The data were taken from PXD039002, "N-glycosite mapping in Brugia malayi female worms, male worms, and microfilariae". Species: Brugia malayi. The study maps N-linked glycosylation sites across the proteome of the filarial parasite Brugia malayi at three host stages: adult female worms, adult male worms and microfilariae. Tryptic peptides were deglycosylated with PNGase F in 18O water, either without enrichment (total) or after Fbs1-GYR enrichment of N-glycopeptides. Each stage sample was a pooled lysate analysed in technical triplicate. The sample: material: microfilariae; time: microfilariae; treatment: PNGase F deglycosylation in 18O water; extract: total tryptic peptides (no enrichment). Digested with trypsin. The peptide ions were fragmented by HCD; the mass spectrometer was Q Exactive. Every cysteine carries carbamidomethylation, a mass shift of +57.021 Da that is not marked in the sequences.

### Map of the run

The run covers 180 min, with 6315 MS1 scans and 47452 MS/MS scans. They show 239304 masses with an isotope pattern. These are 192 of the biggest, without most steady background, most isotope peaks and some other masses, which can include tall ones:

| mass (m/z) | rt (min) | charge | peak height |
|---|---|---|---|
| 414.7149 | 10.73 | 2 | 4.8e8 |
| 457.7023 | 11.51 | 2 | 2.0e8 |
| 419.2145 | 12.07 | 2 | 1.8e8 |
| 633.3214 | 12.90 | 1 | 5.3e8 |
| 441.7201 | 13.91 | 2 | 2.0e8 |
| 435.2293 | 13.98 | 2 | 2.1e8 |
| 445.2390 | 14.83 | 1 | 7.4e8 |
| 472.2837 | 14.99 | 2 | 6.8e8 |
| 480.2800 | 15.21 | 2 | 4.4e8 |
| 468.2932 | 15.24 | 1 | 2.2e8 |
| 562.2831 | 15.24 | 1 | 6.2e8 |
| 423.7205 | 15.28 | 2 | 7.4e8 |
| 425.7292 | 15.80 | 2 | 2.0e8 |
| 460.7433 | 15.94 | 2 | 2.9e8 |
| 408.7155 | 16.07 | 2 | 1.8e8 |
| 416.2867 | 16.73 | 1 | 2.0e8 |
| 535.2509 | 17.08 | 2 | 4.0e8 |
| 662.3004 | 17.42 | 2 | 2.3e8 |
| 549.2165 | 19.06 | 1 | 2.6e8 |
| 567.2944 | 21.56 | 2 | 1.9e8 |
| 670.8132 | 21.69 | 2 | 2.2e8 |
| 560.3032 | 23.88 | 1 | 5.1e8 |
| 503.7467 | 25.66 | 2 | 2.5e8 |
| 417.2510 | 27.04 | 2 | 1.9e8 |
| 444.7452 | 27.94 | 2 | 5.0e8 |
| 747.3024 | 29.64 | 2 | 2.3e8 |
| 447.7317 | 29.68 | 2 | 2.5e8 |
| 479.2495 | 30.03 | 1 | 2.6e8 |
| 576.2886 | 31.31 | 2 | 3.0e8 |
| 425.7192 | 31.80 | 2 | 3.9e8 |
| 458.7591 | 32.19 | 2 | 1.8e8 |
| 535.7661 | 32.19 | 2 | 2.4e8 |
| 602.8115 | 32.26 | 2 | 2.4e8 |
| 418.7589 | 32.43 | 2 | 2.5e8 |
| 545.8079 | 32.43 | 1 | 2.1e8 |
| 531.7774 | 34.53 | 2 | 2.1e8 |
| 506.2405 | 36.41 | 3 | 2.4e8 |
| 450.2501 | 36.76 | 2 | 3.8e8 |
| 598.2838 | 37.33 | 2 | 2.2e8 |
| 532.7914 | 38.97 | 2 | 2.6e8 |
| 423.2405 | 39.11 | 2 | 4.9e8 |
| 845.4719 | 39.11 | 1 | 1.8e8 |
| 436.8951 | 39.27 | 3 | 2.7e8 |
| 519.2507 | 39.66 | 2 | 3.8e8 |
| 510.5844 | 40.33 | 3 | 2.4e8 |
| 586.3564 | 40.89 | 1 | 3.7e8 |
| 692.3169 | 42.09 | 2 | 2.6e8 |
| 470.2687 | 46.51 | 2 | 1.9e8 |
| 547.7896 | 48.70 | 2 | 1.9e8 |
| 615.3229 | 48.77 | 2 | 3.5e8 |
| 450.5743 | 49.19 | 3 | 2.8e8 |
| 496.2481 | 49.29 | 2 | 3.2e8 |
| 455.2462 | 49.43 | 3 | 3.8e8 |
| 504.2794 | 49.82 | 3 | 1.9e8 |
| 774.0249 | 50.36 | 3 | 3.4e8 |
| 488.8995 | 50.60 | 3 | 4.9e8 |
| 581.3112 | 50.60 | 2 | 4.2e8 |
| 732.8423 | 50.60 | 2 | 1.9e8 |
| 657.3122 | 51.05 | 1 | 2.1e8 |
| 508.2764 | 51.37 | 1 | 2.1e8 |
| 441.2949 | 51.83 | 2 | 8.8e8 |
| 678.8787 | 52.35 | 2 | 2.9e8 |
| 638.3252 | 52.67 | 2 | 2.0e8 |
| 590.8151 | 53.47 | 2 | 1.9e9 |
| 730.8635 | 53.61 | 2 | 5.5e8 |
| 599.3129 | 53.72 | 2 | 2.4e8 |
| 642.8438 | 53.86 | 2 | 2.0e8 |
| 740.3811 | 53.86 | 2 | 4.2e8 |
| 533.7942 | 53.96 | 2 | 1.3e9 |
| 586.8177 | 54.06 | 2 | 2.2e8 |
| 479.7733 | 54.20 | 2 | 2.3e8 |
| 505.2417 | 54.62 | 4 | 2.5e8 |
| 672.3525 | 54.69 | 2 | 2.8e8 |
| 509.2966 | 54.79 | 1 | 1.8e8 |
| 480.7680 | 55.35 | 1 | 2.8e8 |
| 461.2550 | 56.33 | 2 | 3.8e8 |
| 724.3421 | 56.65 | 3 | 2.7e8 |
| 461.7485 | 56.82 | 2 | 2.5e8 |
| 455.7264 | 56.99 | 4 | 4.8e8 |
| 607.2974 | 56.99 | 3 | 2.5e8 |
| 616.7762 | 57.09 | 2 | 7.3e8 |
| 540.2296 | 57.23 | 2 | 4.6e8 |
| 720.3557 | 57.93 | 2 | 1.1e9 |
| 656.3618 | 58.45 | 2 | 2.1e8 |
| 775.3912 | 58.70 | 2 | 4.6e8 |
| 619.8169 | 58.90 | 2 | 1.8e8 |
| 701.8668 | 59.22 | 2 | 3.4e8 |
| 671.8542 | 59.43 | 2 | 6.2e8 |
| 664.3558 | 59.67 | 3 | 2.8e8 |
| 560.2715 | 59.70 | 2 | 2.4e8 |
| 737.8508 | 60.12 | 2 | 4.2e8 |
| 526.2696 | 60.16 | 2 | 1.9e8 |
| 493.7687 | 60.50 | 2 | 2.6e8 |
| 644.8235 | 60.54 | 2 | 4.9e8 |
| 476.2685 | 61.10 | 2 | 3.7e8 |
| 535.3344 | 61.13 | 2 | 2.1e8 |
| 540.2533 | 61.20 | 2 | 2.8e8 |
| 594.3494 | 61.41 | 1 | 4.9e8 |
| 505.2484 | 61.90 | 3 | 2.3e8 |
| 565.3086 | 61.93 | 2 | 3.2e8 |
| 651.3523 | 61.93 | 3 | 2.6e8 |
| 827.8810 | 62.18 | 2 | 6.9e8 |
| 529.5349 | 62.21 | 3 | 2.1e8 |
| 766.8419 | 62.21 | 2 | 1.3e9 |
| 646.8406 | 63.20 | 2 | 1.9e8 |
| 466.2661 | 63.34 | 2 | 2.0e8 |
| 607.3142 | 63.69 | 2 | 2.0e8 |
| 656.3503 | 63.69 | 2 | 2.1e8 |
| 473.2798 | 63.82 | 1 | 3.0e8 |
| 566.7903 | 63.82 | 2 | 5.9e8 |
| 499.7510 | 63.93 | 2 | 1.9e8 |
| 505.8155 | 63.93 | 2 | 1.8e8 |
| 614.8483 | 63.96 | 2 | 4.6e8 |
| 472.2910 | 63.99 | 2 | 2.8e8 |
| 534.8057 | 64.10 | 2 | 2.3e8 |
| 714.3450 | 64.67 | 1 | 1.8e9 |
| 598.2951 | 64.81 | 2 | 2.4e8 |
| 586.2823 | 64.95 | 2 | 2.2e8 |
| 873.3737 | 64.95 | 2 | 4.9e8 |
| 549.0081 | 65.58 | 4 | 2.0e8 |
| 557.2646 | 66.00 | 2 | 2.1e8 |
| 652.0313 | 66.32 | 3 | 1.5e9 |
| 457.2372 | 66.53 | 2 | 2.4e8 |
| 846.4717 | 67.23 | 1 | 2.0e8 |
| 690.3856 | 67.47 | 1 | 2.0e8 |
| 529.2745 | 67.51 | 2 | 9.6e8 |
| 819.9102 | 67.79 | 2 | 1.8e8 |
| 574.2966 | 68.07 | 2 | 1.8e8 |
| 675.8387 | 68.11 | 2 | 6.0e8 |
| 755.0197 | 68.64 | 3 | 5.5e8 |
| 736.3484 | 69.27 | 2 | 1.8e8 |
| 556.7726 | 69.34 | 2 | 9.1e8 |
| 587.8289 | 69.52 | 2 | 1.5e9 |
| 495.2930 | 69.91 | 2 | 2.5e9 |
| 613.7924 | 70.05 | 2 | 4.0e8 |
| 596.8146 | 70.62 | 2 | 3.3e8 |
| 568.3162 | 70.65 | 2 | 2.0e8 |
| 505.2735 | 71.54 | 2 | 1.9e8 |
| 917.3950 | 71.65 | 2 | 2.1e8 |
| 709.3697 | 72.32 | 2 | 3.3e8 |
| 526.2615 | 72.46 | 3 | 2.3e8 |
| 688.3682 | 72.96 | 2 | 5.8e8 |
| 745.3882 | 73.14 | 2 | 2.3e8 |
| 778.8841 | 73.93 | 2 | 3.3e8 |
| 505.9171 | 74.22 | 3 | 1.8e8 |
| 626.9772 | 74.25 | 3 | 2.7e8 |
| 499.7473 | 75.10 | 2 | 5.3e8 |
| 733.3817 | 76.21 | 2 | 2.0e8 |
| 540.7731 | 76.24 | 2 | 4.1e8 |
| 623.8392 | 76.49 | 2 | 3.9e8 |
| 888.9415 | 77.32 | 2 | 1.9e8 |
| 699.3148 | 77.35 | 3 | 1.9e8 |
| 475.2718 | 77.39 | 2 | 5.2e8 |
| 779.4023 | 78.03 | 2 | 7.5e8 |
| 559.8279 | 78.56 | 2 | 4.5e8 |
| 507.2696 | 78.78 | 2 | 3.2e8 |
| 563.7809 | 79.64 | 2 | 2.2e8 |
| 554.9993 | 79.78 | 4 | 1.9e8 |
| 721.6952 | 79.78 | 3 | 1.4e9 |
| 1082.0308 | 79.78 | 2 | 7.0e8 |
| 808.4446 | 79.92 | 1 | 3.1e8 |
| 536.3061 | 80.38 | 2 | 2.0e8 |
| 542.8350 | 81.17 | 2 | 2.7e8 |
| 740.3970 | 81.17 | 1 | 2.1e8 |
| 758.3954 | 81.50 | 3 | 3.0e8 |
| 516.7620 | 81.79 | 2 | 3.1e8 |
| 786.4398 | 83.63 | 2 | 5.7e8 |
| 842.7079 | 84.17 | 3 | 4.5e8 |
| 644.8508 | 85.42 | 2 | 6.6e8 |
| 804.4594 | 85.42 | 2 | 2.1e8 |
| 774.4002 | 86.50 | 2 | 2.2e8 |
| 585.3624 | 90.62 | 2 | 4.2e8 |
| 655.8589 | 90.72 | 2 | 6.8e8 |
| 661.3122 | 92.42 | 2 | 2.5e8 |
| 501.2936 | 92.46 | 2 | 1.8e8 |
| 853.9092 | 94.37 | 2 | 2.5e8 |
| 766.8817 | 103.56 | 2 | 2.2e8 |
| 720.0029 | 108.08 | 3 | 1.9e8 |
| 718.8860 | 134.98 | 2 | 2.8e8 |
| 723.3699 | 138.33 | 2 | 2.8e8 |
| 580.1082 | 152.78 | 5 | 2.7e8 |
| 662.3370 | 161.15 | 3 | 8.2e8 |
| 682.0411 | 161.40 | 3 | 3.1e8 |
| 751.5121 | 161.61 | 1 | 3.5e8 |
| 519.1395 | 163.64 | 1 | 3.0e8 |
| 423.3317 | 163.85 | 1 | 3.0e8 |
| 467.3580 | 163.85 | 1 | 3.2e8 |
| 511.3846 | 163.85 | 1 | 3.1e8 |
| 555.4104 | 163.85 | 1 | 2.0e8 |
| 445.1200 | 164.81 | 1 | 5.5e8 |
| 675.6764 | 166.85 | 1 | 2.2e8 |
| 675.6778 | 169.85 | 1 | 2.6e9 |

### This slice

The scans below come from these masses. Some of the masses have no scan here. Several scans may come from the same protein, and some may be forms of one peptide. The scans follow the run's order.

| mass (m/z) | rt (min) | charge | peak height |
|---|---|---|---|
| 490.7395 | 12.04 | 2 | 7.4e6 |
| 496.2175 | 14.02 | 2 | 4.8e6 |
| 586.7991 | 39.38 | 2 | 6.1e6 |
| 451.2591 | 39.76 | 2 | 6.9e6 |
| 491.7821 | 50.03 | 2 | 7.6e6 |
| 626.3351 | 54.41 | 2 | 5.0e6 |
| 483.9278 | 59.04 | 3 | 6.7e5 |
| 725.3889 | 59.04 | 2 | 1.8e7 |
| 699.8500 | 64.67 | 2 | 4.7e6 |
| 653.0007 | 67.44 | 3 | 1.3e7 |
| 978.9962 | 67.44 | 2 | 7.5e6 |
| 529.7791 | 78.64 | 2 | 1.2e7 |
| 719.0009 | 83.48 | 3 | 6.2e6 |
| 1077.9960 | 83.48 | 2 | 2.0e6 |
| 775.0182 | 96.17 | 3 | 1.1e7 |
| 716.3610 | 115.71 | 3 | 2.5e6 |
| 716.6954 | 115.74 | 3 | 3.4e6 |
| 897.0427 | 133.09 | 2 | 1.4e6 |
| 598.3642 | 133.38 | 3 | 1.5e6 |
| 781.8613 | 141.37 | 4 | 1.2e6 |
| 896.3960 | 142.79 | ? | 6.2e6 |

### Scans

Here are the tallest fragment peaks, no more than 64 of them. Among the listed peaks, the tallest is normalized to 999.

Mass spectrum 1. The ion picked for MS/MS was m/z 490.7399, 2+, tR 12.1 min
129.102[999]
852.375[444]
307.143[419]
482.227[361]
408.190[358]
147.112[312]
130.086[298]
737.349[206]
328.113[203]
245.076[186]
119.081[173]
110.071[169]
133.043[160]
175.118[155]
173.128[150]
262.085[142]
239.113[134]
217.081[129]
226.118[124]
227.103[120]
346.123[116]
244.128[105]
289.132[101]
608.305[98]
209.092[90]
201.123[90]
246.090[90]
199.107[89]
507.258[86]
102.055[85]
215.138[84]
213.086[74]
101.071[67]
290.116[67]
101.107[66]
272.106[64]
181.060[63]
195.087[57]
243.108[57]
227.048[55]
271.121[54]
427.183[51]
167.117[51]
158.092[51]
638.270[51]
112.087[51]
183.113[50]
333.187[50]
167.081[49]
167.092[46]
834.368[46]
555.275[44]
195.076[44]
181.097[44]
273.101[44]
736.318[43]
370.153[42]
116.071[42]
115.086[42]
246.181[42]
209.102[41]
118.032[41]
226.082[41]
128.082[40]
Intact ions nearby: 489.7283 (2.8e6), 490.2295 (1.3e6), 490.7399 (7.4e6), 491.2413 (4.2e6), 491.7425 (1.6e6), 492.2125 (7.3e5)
Leading candidate: KDETVTCK
P(correct): 0.99
Source protein: Uncharacterized protein (Bma-dig-1, A0A4E9F4E4)
Labelled peaks: 101.11 is a1 | 102.06 is E immonium | 129.10 is y1-H2O | 130.09 is y1-NH3 | 133.04 is C(cam) immonium | 147.11 is y1 | 226.12 is b2-H2O | 227.10 is b2-NH3 | 244.13 is b2 | 289.13 is y2-H2O | 290.12 is y2-NH3 | 307.14 is y2 | 328.11 is int. DET-H2O | 346.12 is int. DET | 408.19 is y3 | 482.23 is precursor-NH3(2+) | 507.26 is y4 | 555.28 is b5-H2O | 608.31 is y5 | 737.35 is y6 | 834.37 is b7 | 852.38 is y7

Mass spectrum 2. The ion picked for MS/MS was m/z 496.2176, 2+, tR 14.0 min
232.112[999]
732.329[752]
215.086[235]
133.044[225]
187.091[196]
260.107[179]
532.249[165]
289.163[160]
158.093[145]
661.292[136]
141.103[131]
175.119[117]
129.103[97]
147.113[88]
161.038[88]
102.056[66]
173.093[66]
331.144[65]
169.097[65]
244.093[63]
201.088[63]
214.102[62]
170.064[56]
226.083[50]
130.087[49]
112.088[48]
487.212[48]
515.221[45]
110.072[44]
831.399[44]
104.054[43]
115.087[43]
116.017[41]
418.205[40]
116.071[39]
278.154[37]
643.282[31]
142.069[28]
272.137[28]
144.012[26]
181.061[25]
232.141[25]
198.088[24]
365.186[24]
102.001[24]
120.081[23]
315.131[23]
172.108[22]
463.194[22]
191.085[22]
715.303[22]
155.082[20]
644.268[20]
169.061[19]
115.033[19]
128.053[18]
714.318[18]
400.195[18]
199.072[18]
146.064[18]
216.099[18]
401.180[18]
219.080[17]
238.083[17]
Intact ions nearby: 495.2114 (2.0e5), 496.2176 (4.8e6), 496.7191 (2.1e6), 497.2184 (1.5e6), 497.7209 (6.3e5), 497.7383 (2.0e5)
Leading candidate: CVAENEGGR
P(correct): 0.99
Source protein: Uncharacterized protein (Bma-dig-1, A0A4E9F4E4)
Labelled peaks: 102.06 is E immonium | 112.09 is R-NH3 immonium | 133.04 is a1 | 158.09 is y1-NH3 | 173.09 is int. AE-CO | 175.12 is y1 | 201.09 is int. AE | 216.10 is int. EN-CO | 226.08 is int. EN-H2O | 232.11 is a2 | 232.14 is y2 | 244.09 is int. EN | 260.11 is b2 | 272.14 is y3-NH3 | 289.16 is y3 | 315.13 is int. AEN | 331.14 is b3 | 400.20 is y4-H2O | 401.18 is y4-NH3 | 418.21 is y4 | 487.21 is precursor-H2O(2+) | 515.22 is y5-NH3 | 532.25 is y5 | 643.28 is y6-H2O | 644.27 is y6-NH3 | 661.29 is y6 | 714.32 is y7-H2O | 715.30 is y7-NH3 | 732.33 is y7 | 831.40 is y8

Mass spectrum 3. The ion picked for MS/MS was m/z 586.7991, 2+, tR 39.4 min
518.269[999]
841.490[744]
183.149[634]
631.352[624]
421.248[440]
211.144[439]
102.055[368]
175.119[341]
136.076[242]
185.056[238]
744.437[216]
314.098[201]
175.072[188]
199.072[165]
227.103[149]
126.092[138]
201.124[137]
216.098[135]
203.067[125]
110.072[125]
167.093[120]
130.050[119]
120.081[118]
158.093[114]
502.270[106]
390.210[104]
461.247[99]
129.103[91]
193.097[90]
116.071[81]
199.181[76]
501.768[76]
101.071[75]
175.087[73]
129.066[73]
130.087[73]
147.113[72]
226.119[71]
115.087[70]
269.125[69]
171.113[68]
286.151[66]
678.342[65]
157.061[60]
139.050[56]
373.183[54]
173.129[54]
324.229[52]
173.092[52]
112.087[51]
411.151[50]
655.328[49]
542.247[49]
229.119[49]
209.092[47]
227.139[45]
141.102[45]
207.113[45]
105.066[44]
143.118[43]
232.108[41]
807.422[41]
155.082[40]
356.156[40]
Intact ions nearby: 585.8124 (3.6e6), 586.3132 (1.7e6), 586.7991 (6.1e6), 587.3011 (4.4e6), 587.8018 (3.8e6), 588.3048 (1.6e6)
Leading candidate: DSEPLIGASQR
P(correct): 0.99
Source protein: Uncharacterized protein (Bma-dig-1, A0A4E9F4E4)
Labelled peaks: 101.07 is Q immonium | 102.06 is E immonium | 112.09 is R-NH3 immonium | 129.07 is int. GA | 143.12 is int. IG-CO | 158.09 is y1-NH3 | 171.11 is int. IG | 175.07 is a2 | 175.12 is y1 | 183.15 is int. PL-CO | 185.06 is b2-H2O | 203.07 is b2 | 209.09 is int. EP-H2O | 211.14 is int. PL | 216.10 is int. SQ | 227.10 is int. EP | 286.15 is y2-NH3 | 314.10 is b3-H2O | 324.23 is int. PLI | 373.18 is y3-NH3 | 390.21 is y3 | 411.15 is b4-H2O | 421.25 is y8(2+) | 461.25 is y4 | 518.27 is y5 | 542.25 is b5 | 631.35 is y6 | 655.33 is b6 | 744.44 is y7 | 841.49 is y8

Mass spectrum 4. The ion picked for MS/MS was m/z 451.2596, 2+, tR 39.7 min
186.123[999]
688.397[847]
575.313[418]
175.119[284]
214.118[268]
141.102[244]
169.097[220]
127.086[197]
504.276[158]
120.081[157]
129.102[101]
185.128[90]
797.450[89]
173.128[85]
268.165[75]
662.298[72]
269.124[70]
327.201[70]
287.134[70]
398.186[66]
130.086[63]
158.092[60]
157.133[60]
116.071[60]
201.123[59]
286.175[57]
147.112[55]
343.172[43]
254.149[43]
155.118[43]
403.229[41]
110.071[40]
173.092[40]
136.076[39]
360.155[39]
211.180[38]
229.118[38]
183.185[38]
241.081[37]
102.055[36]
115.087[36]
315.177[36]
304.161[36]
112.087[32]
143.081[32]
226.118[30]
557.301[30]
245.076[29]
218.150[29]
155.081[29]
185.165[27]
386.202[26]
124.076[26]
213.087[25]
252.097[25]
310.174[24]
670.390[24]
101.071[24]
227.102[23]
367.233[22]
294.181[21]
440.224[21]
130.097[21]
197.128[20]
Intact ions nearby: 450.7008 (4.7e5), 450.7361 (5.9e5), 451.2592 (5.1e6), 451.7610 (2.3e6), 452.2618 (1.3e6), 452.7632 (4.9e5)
Leading candidate: NVLATVER
P(correct): 0.99
Source protein: Uncharacterized protein (Bma-dig-1, A0A4E9F4E4)
Labelled peaks: 102.06 is E immonium | 112.09 is R-NH3 immonium | 155.08 is int. AT-H2O | 157.13 is int. LA-CO | 158.09 is y1-NH3 | 173.09 is int. AT | 173.13 is int. TV-CO | 175.12 is y1 | 185.13 is int. LA | 186.12 is a2 | 201.12 is int. TV | 214.12 is b2 | 229.12 is int. VE | 268.17 is int. LAT-H2O | 286.18 is int. LAT | 287.13 is y2-NH3 | 304.16 is y2 | 310.17 is b3-NH3 | 327.20 is b3 | 386.20 is y3-NH3 | 403.23 is y3 | 504.28 is y4 | 557.30 is y5-H2O | 575.31 is y5 | 670.39 is y6-H2O | 688.40 is y6

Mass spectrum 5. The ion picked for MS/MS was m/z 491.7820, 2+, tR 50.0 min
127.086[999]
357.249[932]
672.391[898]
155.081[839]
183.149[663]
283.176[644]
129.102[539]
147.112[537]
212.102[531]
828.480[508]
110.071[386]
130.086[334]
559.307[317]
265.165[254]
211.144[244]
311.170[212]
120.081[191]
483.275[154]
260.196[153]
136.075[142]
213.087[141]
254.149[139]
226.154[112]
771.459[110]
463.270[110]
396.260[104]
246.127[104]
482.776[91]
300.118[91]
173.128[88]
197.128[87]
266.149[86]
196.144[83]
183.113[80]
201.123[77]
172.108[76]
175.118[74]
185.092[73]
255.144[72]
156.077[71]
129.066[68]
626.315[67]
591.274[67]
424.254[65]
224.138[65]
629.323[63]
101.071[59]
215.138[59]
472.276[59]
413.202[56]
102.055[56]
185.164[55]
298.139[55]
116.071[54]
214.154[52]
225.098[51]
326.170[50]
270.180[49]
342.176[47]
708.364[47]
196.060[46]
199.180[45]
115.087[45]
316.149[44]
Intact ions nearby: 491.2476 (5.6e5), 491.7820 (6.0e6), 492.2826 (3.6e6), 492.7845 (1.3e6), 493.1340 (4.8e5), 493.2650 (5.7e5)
Leading candidate: GPGVLSDPIK
P(correct): 0.99
Source protein: Uncharacterized protein (Bma-dig-1, A0A4E9F4E4)
Labelled peaks: 127.09 is a2 | 129.10 is y1-H2O | 130.09 is y1-NH3 | 147.11 is y1 | 155.08 is b2 | 173.13 is int. LS-CO | 183.11 is int. LS-H2O | 183.15 is int. PI-CO | 185.09 is int. DP-CO | 201.12 is int. LS | 211.14 is int. PI | 212.10 is b3 | 213.09 is int. DP | 254.15 is int. PGV | 260.20 is y2 | 270.18 is int. GVL | 283.18 is a4 | 298.14 is int. LSD-H2O | 300.12 is int. SDP | 311.17 is b4 | 316.15 is int. LSD | 326.17 is int. DPI | 357.25 is y3 | 396.26 is a5 | 413.20 is int. LSDP | 424.25 is b5 | 463.27 is y9(2+) | 472.28 is y4 | 482.78 is precursor-H2O(2+) | 559.31 is y5 | 626.32 is b7 | 672.39 is y6 | 771.46 is y7 | 828.48 is y8

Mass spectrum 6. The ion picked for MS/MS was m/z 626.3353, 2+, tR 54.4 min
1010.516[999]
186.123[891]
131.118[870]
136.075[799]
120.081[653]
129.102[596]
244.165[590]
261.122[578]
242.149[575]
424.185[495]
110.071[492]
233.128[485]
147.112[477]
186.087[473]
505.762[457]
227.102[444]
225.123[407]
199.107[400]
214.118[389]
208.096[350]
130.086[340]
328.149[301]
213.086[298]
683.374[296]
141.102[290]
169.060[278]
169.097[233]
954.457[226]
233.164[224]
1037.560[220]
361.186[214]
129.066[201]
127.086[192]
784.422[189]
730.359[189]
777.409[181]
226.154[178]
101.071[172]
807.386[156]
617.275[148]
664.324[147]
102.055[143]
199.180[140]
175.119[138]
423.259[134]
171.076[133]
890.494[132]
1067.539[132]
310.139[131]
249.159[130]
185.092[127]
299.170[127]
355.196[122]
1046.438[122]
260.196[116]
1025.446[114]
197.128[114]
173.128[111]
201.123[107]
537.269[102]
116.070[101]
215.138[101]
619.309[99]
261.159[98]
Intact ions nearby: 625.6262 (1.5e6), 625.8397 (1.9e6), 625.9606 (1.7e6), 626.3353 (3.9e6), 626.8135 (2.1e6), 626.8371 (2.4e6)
Leading candidate: LQPETPYYIK
P(correct): 0.99
Source protein: Uncharacterized protein (Bma-dig-1, A0A4E9F4E4)
Labelled peaks: 101.07 is Q immonium | 102.06 is E immonium | 129.10 is y1-H2O | 130.09 is y1-NH3 | 136.08 is Y immonium | 147.11 is y1 | 225.12 is b2-NH3 | 242.15 is b2 | 260.20 is y2 | 310.14 is int. PET-H2O | 328.15 is int. PET | 423.26 is y3 | 424.19 is int. PYY | 505.76 is y8(2+) | 537.27 is int. PYYI | 683.37 is y5 | 784.42 is y6 | 1010.52 is y8

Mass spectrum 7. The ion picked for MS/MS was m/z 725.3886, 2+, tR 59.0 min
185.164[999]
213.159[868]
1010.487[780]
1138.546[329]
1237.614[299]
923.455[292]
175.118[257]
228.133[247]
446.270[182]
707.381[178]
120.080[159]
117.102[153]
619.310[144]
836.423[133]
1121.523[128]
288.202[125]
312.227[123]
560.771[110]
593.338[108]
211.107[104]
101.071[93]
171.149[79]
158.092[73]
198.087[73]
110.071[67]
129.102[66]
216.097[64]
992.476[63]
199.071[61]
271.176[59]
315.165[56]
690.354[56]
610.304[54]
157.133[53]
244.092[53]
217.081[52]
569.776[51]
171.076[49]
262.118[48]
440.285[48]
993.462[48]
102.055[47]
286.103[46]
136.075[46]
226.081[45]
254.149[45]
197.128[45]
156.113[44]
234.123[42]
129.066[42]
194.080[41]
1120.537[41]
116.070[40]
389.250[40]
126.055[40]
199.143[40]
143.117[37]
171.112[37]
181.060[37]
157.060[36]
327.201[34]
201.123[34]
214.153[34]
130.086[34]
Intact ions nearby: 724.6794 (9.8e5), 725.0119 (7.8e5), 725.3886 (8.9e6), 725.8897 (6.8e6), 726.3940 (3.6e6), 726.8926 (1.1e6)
Leading candidate: IVVQSSENFGTLR
P(correct): 0.99
Source protein: Uncharacterized protein (Bma-dig-1, A0A4E9F4E4)
Labelled peaks: 101.07 is Q immonium | 102.06 is E immonium | 120.08 is F immonium | 158.09 is y1-NH3 | 171.15 is int. VV-CO | 175.12 is y1 | 185.16 is a2 | 198.09 is int. QS-H2O | 199.07 is int. SE-H2O | 199.14 is int. VV | 213.16 is b2 | 216.10 is int. QS | 217.08 is int. SE | 226.08 is int. EN-H2O | 228.13 is int. VQ | 234.12 is int. NF-CO | 244.09 is int. EN | 262.12 is int. NF | 271.18 is y2-NH3 | 288.20 is y2 | 312.23 is b3 | 315.17 is int. VQS | 327.20 is int. VVQ | 389.25 is y3 | 440.29 is b4 | 446.27 is y4 | 560.77 is y10-H2O(2+) | 569.78 is y10(2+) | 593.34 is y5 | 610.30 is y11-H2O(2+) | 619.31 is y11(2+) | 690.35 is y6-NH3 | 707.38 is y6 | 836.42 is y7 | 923.46 is y8 | 992.48 is y9-H2O | 993.46 is y9-NH3 | 1010.49 is y9 | 1120.54 is y10-H2O | 1121.52 is y10-NH3 | 1138.55 is y10 | 1237.61 is y11

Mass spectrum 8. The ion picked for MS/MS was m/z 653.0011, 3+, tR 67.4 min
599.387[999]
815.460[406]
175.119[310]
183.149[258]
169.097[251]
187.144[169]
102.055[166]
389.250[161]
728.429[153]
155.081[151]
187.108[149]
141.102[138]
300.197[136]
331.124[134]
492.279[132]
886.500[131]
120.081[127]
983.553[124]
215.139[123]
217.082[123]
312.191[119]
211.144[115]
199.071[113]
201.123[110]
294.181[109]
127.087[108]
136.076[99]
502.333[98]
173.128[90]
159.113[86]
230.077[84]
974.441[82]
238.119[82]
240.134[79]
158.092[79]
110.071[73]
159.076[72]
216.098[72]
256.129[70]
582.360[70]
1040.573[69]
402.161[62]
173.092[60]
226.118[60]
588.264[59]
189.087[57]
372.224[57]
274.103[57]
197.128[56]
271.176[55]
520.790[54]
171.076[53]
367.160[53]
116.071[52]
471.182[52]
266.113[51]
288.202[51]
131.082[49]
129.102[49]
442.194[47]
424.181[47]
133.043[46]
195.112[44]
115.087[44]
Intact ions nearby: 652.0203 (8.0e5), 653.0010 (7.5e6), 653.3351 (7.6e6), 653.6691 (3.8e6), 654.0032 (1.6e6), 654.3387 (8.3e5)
Leading candidate: VSATNDLSEGPASEPITIR
P(correct): 0.99
Source protein: Uncharacterized protein (Bma-dig-1, A0A4E9F4E4)
Labelled peaks: 102.06 is E immonium | 127.09 is int. GP-CO | 131.08 is int. SA-CO | 155.08 is int. GP | 158.09 is y1-NH3 | 159.08 is int. SA | 159.11 is a2 | 169.10 is b2-H2O | 173.09 is int. AT | 173.13 is int. LS-CO | 175.12 is y1 | 183.15 is int. PI-CO | 187.11 is b2 | 187.14 is int. IT-CO | 189.09 is int. SE-CO | 197.13 is int. IT-H2O | 199.07 is int. SE-H2O | 201.12 is int. LS | 211.14 is int. PI | 215.14 is int. IT | 216.10 is int. TN | 217.08 is int. SE | 226.12 is int. GPA | 230.08 is int. ND | 238.12 is int. PAS-H2O | 240.13 is b3-H2O | 256.13 is int. PAS | 271.18 is y2-NH3 | 274.10 is int. SEG | 288.20 is y2 | 294.18 is int. PIT-H2O | 300.20 is y5(2+) | 312.19 is int. PIT | 331.12 is int. TND | 372.22 is y3-NH3 | 389.25 is y3 | 402.16 is int. ATND | 492.28 is y9(2+) | 502.33 is y4 | 520.79 is y10(2+) | 582.36 is y5-NH3 | 588.26 is b6 | 599.39 is y5 | 728.43 is y6 | 815.46 is y7 | 886.50 is y8 | 974.44 is b10 | 983.55 is y9 | 1040.57 is y10

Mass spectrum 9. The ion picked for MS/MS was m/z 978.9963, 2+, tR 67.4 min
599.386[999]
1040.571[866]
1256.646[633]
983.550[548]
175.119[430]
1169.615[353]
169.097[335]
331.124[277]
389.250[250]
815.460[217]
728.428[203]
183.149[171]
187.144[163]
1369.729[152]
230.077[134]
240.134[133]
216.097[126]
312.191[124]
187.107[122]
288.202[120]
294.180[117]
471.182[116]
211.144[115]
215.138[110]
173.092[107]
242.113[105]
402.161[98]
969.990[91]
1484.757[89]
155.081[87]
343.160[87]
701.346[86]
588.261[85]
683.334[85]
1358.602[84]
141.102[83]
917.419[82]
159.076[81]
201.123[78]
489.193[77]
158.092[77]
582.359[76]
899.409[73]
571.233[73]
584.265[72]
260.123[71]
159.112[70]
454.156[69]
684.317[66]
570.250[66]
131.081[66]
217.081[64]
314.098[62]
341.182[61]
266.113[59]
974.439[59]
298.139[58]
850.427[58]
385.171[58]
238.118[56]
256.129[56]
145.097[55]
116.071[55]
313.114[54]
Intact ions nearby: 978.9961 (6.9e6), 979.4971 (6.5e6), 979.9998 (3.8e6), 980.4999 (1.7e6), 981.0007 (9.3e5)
The same neutral mass as scan 8, in a different charge state and at about the same time. Shared peaks include scan 8's y1, y2, y3, y5, y6, y7, y9 and y10.
Leading candidate: VSATNDLSEGPASEPITIR
P(correct): 0.99
Source protein: Uncharacterized protein (Bma-dig-1, A0A4E9F4E4)
Labelled peaks: 131.08 is int. SA-CO | 145.10 is int. AT-CO | 155.08 is int. GP | 158.09 is y1-NH3 | 159.08 is int. SA | 159.11 is a2 | 169.10 is b2-H2O | 173.09 is int. AT | 175.12 is y1 | 183.15 is int. PI-CO | 187.11 is b2 | 187.14 is int. IT-CO | 201.12 is int. LS | 211.14 is int. PI | 215.14 is int. IT | 216.10 is int. TN | 217.08 is int. SE | 230.08 is int. ND | 238.12 is int. PAS-H2O | 240.13 is b3-H2O | 242.11 is int. SAT-H2O | 256.13 is int. PAS | 260.12 is int. SAT | 288.20 is y2 | 294.18 is int. PIT-H2O | 312.19 is int. PIT | 313.11 is int. TND-H2O | 331.12 is int. TND | 341.18 is b4-H2O | 343.16 is int. NDL | 385.17 is int. PASE | 389.25 is y3 | 402.16 is int. ATND | 570.25 is b6-H2O | 571.23 is b6-NH3 | 582.36 is y5-NH3 | 588.26 is b6 | 599.39 is y5 | 683.33 is b7-H2O | 684.32 is b7-NH3 | 701.35 is b7 | 728.43 is y6 | 815.46 is y7 | 850.43 is y16(2+) | 899.41 is b9-H2O | 917.42 is b9 | 969.99 is precursor-H2O(2+) | 974.44 is b10 | 983.55 is y9 | 1040.57 is y10 | 1169.62 is y11 | 1256.65 is y12 | 1358.60 is b14 | 1369.73 is y13 | 1484.76 is y14

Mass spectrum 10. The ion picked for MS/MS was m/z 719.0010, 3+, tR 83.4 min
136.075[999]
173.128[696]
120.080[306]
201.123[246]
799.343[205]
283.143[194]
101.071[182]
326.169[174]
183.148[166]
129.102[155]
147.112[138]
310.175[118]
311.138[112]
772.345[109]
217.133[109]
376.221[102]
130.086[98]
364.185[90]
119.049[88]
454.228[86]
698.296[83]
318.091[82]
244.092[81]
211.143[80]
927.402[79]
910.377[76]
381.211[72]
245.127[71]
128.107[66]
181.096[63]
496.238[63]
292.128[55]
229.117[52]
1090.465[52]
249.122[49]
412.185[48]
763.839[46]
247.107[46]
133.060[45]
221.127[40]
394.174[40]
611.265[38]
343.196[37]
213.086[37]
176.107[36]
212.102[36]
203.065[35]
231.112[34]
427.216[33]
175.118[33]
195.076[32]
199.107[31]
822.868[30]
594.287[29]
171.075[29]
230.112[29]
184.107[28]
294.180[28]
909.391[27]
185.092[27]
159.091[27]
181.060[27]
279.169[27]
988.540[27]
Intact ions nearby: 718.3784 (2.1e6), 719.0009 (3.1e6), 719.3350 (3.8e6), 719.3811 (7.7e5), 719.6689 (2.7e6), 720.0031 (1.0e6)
Leading candidate: TVYFTPLDQYQTSDDAYK
P(correct): 0.99
Source protein: Uncharacterized protein (Bma-dig-1, A0A4E9F4E4)
Labelled peaks: 101.07 is Q immonium | 120.08 is F immonium | 129.10 is y1-H2O | 130.09 is y1-NH3 | 136.08 is Y immonium | 147.11 is y1 | 173.13 is a2 | 181.10 is int. TP-H2O | 183.15 is int. PL-CO | 199.11 is int. TP | 201.12 is b2 | 203.07 is int. SD | 211.14 is int. PL | 212.10 is int. QT-H2O | 221.13 is int. FT-CO | 229.12 is int. LD | 230.11 is int. QT | 231.11 is int. FT-H2O | 244.09 is int. DQ | 249.12 is int. FT | 283.14 is int. YF-CO | 292.13 is int. QY | 310.18 is y2 | 311.14 is int. YF | 318.09 is int. SDD | 326.17 is int. PLD | 364.19 is b3 | 381.21 is y3 | 394.17 is int. YFT-H2O | 412.19 is int. YFT | 427.22 is int. TPLD | 454.23 is int. PLDQ | 496.24 is y4 | 594.29 is b5-H2O | 611.27 is y5 | 698.30 is y6 | 763.84 is y13-NH3(2+) | 772.35 is y13(2+) | 799.34 is y7 | 822.87 is y14(2+) | 909.39 is y8-H2O | 910.38 is y8-NH3 | 927.40 is y8 | 1090.47 is y9

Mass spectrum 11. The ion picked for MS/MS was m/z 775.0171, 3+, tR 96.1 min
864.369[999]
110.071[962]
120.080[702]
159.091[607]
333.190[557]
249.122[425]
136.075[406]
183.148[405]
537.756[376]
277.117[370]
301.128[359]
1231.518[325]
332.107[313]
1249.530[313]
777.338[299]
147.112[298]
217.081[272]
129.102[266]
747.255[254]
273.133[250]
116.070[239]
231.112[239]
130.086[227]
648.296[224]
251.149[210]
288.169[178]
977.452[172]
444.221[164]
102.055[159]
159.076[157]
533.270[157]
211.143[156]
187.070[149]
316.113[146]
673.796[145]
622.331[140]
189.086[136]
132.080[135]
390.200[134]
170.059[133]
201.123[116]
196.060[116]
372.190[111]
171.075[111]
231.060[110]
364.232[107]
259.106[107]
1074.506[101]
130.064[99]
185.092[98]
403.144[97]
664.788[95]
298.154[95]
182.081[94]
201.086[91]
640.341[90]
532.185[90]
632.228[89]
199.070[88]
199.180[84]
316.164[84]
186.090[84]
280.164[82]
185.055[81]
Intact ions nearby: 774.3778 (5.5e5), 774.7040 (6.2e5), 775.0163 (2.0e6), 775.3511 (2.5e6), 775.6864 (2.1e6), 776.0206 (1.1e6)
Leading candidate: EFLIHYTDDDPLSEDAEWK
P(correct): 0.99
Source protein: Uncharacterized protein (Bma-dig-1, A0A4E9F4E4)
Labelled peaks: 102.06 is a1 | 110.07 is H immonium | 120.08 is F immonium | 129.10 is y1-H2O | 130.09 is y1-NH3 | 136.08 is Y immonium | 147.11 is y1 | 159.08 is int. DA-CO | 159.09 is W immonium | 183.15 is int. PL-CO | 187.07 is int. DA | 189.09 is int. TD-CO | 199.07 is int. TD-H2O | 201.09 is int. AE | 201.12 is int. LS | 211.14 is int. PL | 217.08 is int. TD | 231.06 is int. DD | 249.12 is a2 | 251.15 is int. IH | 259.11 is b2-H2O | 273.13 is int. HY-CO | 277.12 is b2 | 301.13 is int. HY | 316.11 is int. EDA | 316.16 is y2-NH3 | 332.11 is int. TDD | 333.19 is y2 | 364.23 is int. LIH | 372.19 is b3-H2O | 390.20 is b3 | 403.14 is int. SEDA | 444.22 is y3-H2O | 533.27 is y4 | 537.76 is y9(2+) | 622.33 is b5-H2O | 640.34 is b5 | 648.30 is y5 | 664.79 is b11-H2O(2+) | 673.80 is b11(2+) | 777.34 is y6 | 864.37 is y7 | 977.45 is y8 | 1074.51 is y9 | 1231.52 is b10-H2O | 1249.53 is b10

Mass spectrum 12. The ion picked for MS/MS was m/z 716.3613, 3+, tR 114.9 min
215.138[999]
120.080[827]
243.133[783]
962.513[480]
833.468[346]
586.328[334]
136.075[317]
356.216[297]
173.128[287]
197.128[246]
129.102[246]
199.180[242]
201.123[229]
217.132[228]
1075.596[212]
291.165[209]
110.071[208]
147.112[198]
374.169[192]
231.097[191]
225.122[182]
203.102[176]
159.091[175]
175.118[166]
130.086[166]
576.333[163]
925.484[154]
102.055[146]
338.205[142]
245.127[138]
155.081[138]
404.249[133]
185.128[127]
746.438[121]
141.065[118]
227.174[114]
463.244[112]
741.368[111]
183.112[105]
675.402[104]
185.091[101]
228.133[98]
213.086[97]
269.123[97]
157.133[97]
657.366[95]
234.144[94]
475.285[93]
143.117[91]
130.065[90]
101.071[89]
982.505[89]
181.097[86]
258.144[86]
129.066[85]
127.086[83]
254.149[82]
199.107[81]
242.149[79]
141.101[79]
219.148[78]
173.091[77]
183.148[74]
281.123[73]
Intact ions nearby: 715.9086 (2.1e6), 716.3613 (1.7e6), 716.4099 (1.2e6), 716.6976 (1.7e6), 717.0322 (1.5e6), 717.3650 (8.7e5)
Leading candidate: TETPFEIFVTGPGNAPSNIR
P(correct): 0.90
Source protein: Uncharacterized protein (Bma-dig-1, A0A4E9F4E4)
Labelled peaks: 102.06 is E immonium | 120.08 is F immonium | 175.12 is y1 | 203.10 is a2 | 213.09 is b2-H2O | 231.10 is b2 | 463.24 is y9(2+) | 586.33 is y5 | 657.37 is y6 | 925.48 is y9 | 982.51 is y10
Looks chimeric with: ELLIESAVTALGSK, charge 2, m/z 715.91; its peaks: 147.11 is y1 | 234.14 is y2 | 243.13 is b2 | 291.17 is y3 | 356.22 is b3 | 404.25 is y4 | 475.29 is y5 | 576.33 is y6 | 675.40 is y7 | 746.44 is y8 | 833.47 is y9 | 962.51 is y10 | 1075.60 is y11

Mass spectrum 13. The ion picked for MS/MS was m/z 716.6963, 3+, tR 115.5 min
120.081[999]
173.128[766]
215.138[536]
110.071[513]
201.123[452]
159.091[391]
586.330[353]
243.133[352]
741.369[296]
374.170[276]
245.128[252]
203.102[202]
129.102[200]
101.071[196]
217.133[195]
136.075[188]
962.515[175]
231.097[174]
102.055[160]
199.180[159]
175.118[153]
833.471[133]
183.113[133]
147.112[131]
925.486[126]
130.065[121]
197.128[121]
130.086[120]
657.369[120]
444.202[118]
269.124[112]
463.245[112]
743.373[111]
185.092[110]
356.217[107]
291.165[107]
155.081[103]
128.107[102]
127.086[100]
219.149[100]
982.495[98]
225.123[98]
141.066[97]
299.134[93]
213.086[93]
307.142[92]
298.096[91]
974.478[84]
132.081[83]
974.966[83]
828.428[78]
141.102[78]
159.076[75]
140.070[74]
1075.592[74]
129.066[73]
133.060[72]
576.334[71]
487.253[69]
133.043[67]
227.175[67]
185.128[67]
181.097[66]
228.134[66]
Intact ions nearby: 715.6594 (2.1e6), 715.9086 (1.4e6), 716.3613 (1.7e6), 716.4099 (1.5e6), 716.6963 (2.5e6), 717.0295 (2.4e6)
Leading candidate: TETPFEIFVTGPGNAPSNIR via the M+1 peak
P(correct): 0.90
Source protein: Uncharacterized protein (Bma-dig-1, A0A4E9F4E4)
Labelled peaks: 102.06 is E immonium | 120.08 is F immonium | 175.12 is y1 | 203.10 is a2 | 213.09 is b2-H2O | 231.10 is b2 | 269.12 is int. PGN | 299.13 is int. PSN | 374.17 is int. PFE | 463.25 is y9(2+) | 487.25 is int. PFEI | 586.33 is y5 | 657.37 is y6 | 828.43 is y8 | 925.49 is y9 | 982.50 is y10

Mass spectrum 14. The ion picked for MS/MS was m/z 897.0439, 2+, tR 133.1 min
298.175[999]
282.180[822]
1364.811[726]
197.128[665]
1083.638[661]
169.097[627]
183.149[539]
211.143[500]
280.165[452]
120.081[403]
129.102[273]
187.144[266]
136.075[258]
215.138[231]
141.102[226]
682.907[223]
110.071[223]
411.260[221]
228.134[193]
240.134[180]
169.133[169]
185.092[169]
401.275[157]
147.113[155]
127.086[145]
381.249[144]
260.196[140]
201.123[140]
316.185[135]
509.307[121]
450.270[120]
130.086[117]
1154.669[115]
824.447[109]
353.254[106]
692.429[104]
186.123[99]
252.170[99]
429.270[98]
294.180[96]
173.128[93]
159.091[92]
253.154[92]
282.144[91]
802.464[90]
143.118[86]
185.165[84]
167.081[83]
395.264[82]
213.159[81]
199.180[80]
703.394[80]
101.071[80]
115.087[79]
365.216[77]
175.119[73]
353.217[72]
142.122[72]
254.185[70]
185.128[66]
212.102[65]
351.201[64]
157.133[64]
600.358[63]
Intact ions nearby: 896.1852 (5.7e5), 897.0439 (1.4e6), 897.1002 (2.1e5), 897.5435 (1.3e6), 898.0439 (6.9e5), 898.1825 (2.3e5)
Leading candidate: ITTLPLAPAIVQLSDIK
P(correct): 0.99
Source protein: Uncharacterized protein (Bma-dig-1, A0A4E9F4E4)
Labelled peaks: 101.07 is Q immonium | 129.10 is y1-H2O | 130.09 is y1-NH3 | 147.11 is y1 | 187.14 is a2 | 197.13 is b2-H2O | 215.14 is b2 | 240.13 is int. APA | 260.20 is y2 | 282.18 is int. PLA | 298.18 is b3-H2O | 316.19 is b3 | 353.22 is int. LAPA | 381.25 is int. PAIV | 395.26 is int. LPLA | 401.28 is a4 | 411.26 is b4-H2O | 429.27 is b4 | 450.27 is int. PLAPA | 509.31 is int. PAIVQ | 682.91 is y13(2+) | 692.43 is b7-H2O | 703.39 is y6 | 802.46 is y7 | 1083.64 is y10 | 1154.67 is y11 | 1364.81 is y13

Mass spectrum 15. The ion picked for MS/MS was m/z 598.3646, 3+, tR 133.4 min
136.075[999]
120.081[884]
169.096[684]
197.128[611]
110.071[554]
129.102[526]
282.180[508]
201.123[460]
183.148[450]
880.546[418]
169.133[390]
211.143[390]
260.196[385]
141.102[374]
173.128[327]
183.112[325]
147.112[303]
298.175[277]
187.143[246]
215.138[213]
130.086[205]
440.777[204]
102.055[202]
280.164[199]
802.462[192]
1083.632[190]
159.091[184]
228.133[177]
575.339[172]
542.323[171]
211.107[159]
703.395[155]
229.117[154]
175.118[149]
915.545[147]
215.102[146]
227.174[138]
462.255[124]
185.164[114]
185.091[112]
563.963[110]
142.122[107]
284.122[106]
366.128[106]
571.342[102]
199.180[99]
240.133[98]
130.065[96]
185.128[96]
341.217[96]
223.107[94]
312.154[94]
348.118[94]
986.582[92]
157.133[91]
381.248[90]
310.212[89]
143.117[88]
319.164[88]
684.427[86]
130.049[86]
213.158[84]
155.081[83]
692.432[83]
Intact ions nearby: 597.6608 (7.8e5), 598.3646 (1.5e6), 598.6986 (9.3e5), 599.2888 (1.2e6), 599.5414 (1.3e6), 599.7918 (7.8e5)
Same neutral mass as scan 14, in a different charge state and at about the same time. Recurring here: that scan's b2, y1, y2, y6, y7 and y10.
Leading candidate: ITTLPLAPAIVQLSDIK
P(correct): 0.99
Source protein: Uncharacterized protein (Bma-dig-1, A0A4E9F4E4)
Labelled peaks: 129.10 is y1-H2O | 130.09 is y1-NH3 | 147.11 is y1 | 187.14 is a2 | 197.13 is b2-H2O | 215.14 is b2 | 240.13 is int. APA | 260.20 is y2 | 282.18 is int. PLA | 298.18 is b3-H2O | 341.22 is int. IVQ | 381.25 is int. PAIV | 462.26 is y4 | 542.32 is y10(2+) | 575.34 is y5 | 692.43 is b7-H2O | 703.40 is y6 | 802.46 is y7 | 915.55 is y8 | 986.58 is y9 | 1083.63 is y10

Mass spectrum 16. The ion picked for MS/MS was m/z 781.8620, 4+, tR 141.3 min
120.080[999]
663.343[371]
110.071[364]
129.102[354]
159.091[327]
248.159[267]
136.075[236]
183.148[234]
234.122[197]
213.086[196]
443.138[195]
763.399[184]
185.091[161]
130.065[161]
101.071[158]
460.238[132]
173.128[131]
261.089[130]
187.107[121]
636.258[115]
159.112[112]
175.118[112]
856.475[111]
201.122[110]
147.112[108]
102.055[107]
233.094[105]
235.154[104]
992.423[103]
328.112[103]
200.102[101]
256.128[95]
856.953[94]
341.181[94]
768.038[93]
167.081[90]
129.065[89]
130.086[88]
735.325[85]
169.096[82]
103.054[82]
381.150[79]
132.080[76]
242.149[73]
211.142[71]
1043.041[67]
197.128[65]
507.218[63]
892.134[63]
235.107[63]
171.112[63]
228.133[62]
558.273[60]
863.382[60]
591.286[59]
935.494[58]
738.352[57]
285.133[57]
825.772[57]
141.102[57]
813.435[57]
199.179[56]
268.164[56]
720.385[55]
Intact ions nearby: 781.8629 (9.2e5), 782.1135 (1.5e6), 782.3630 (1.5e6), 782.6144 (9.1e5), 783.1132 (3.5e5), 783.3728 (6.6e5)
Leading candidate: EMFWTEPDDDFSVSIPIGGEHFKPDTK
P(correct): 0.90
Source protein: Uncharacterized protein (Bma-dig-1, A0A4E9F4E4)
Labelled peaks: 102.06 is a1 | 110.07 is H immonium | 120.08 is F immonium | 129.10 is y1-H2O | 130.09 is y1-NH3 | 147.11 is y1 | 159.09 is W immonium | 228.13 is int. IGG | 233.09 is a2 | 248.16 is y2 | 261.09 is b2 | 268.16 is int. PIG | 328.11 is int. PDD | 341.18 is int. KPD | 381.15 is int. GGEH | 443.14 is int. PDDD | 460.24 is y4 | 558.27 is y10(2+) | 591.29 is int. PIGGEH | 663.34 is y12(2+) | 763.40 is y14(2+)

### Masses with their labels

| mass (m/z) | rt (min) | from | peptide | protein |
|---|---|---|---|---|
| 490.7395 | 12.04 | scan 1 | KDETVTCK | Bma-dig-1 |
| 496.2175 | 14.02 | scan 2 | CVAENEGGR | Bma-dig-1 |
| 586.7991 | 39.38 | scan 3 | DSEPLIGASQR | Bma-dig-1 |
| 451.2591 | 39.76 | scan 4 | NVLATVER | Bma-dig-1 |
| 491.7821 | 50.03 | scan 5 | GPGVLSDPIK | Bma-dig-1 |
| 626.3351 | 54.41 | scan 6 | LQPETPYYIK | Bma-dig-1 |
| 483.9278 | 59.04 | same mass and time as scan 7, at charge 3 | IVVQSSENFGTLR | Bma-dig-1 |
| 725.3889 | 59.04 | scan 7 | IVVQSSENFGTLR | Bma-dig-1 |
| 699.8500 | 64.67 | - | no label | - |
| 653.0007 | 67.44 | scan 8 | VSATNDLSEGPASEPITIR | Bma-dig-1 |
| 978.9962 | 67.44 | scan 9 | VSATNDLSEGPASEPITIR | Bma-dig-1 |
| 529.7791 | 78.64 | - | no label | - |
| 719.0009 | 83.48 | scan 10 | TVYFTPLDQYQTSDDAYK | Bma-dig-1 |
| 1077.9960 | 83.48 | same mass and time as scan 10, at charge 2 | TVYFTPLDQYQTSDDAYK | Bma-dig-1 |
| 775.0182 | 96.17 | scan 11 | EFLIHYTDDDPLSEDAEWK | Bma-dig-1 |
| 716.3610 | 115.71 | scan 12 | TETPFEIFVTGPGNAPSNIR | Bma-dig-1 |
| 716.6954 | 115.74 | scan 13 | TETPFEIFVTGPGNAPSNIR via the M+1 peak | Bma-dig-1 |
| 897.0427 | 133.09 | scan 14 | ITTLPLAPAIVQLSDIK | Bma-dig-1 |
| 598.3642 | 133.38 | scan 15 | ITTLPLAPAIVQLSDIK | Bma-dig-1 |
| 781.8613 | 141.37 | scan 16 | EMFWTEPDDDFSVSIPIGGEHFKPDTK | Bma-dig-1 |
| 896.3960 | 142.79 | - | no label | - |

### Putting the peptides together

- Scans 1, 2, 3, 4, 5, 6, 7, 8, 9, 10, 11, 12, 13, 14, 15 and 16: 13 peptides of Uncharacterized protein (Bma-dig-1, A0A4E9F4E4). These scans cover residues 1060-1069, 1100-1107, 1129-1146, 1151-1163, 1181-1199, 1264-1271, 1376-1402, 1428-1473, 1568-1596 and 1655-1665 of its 6469 residues.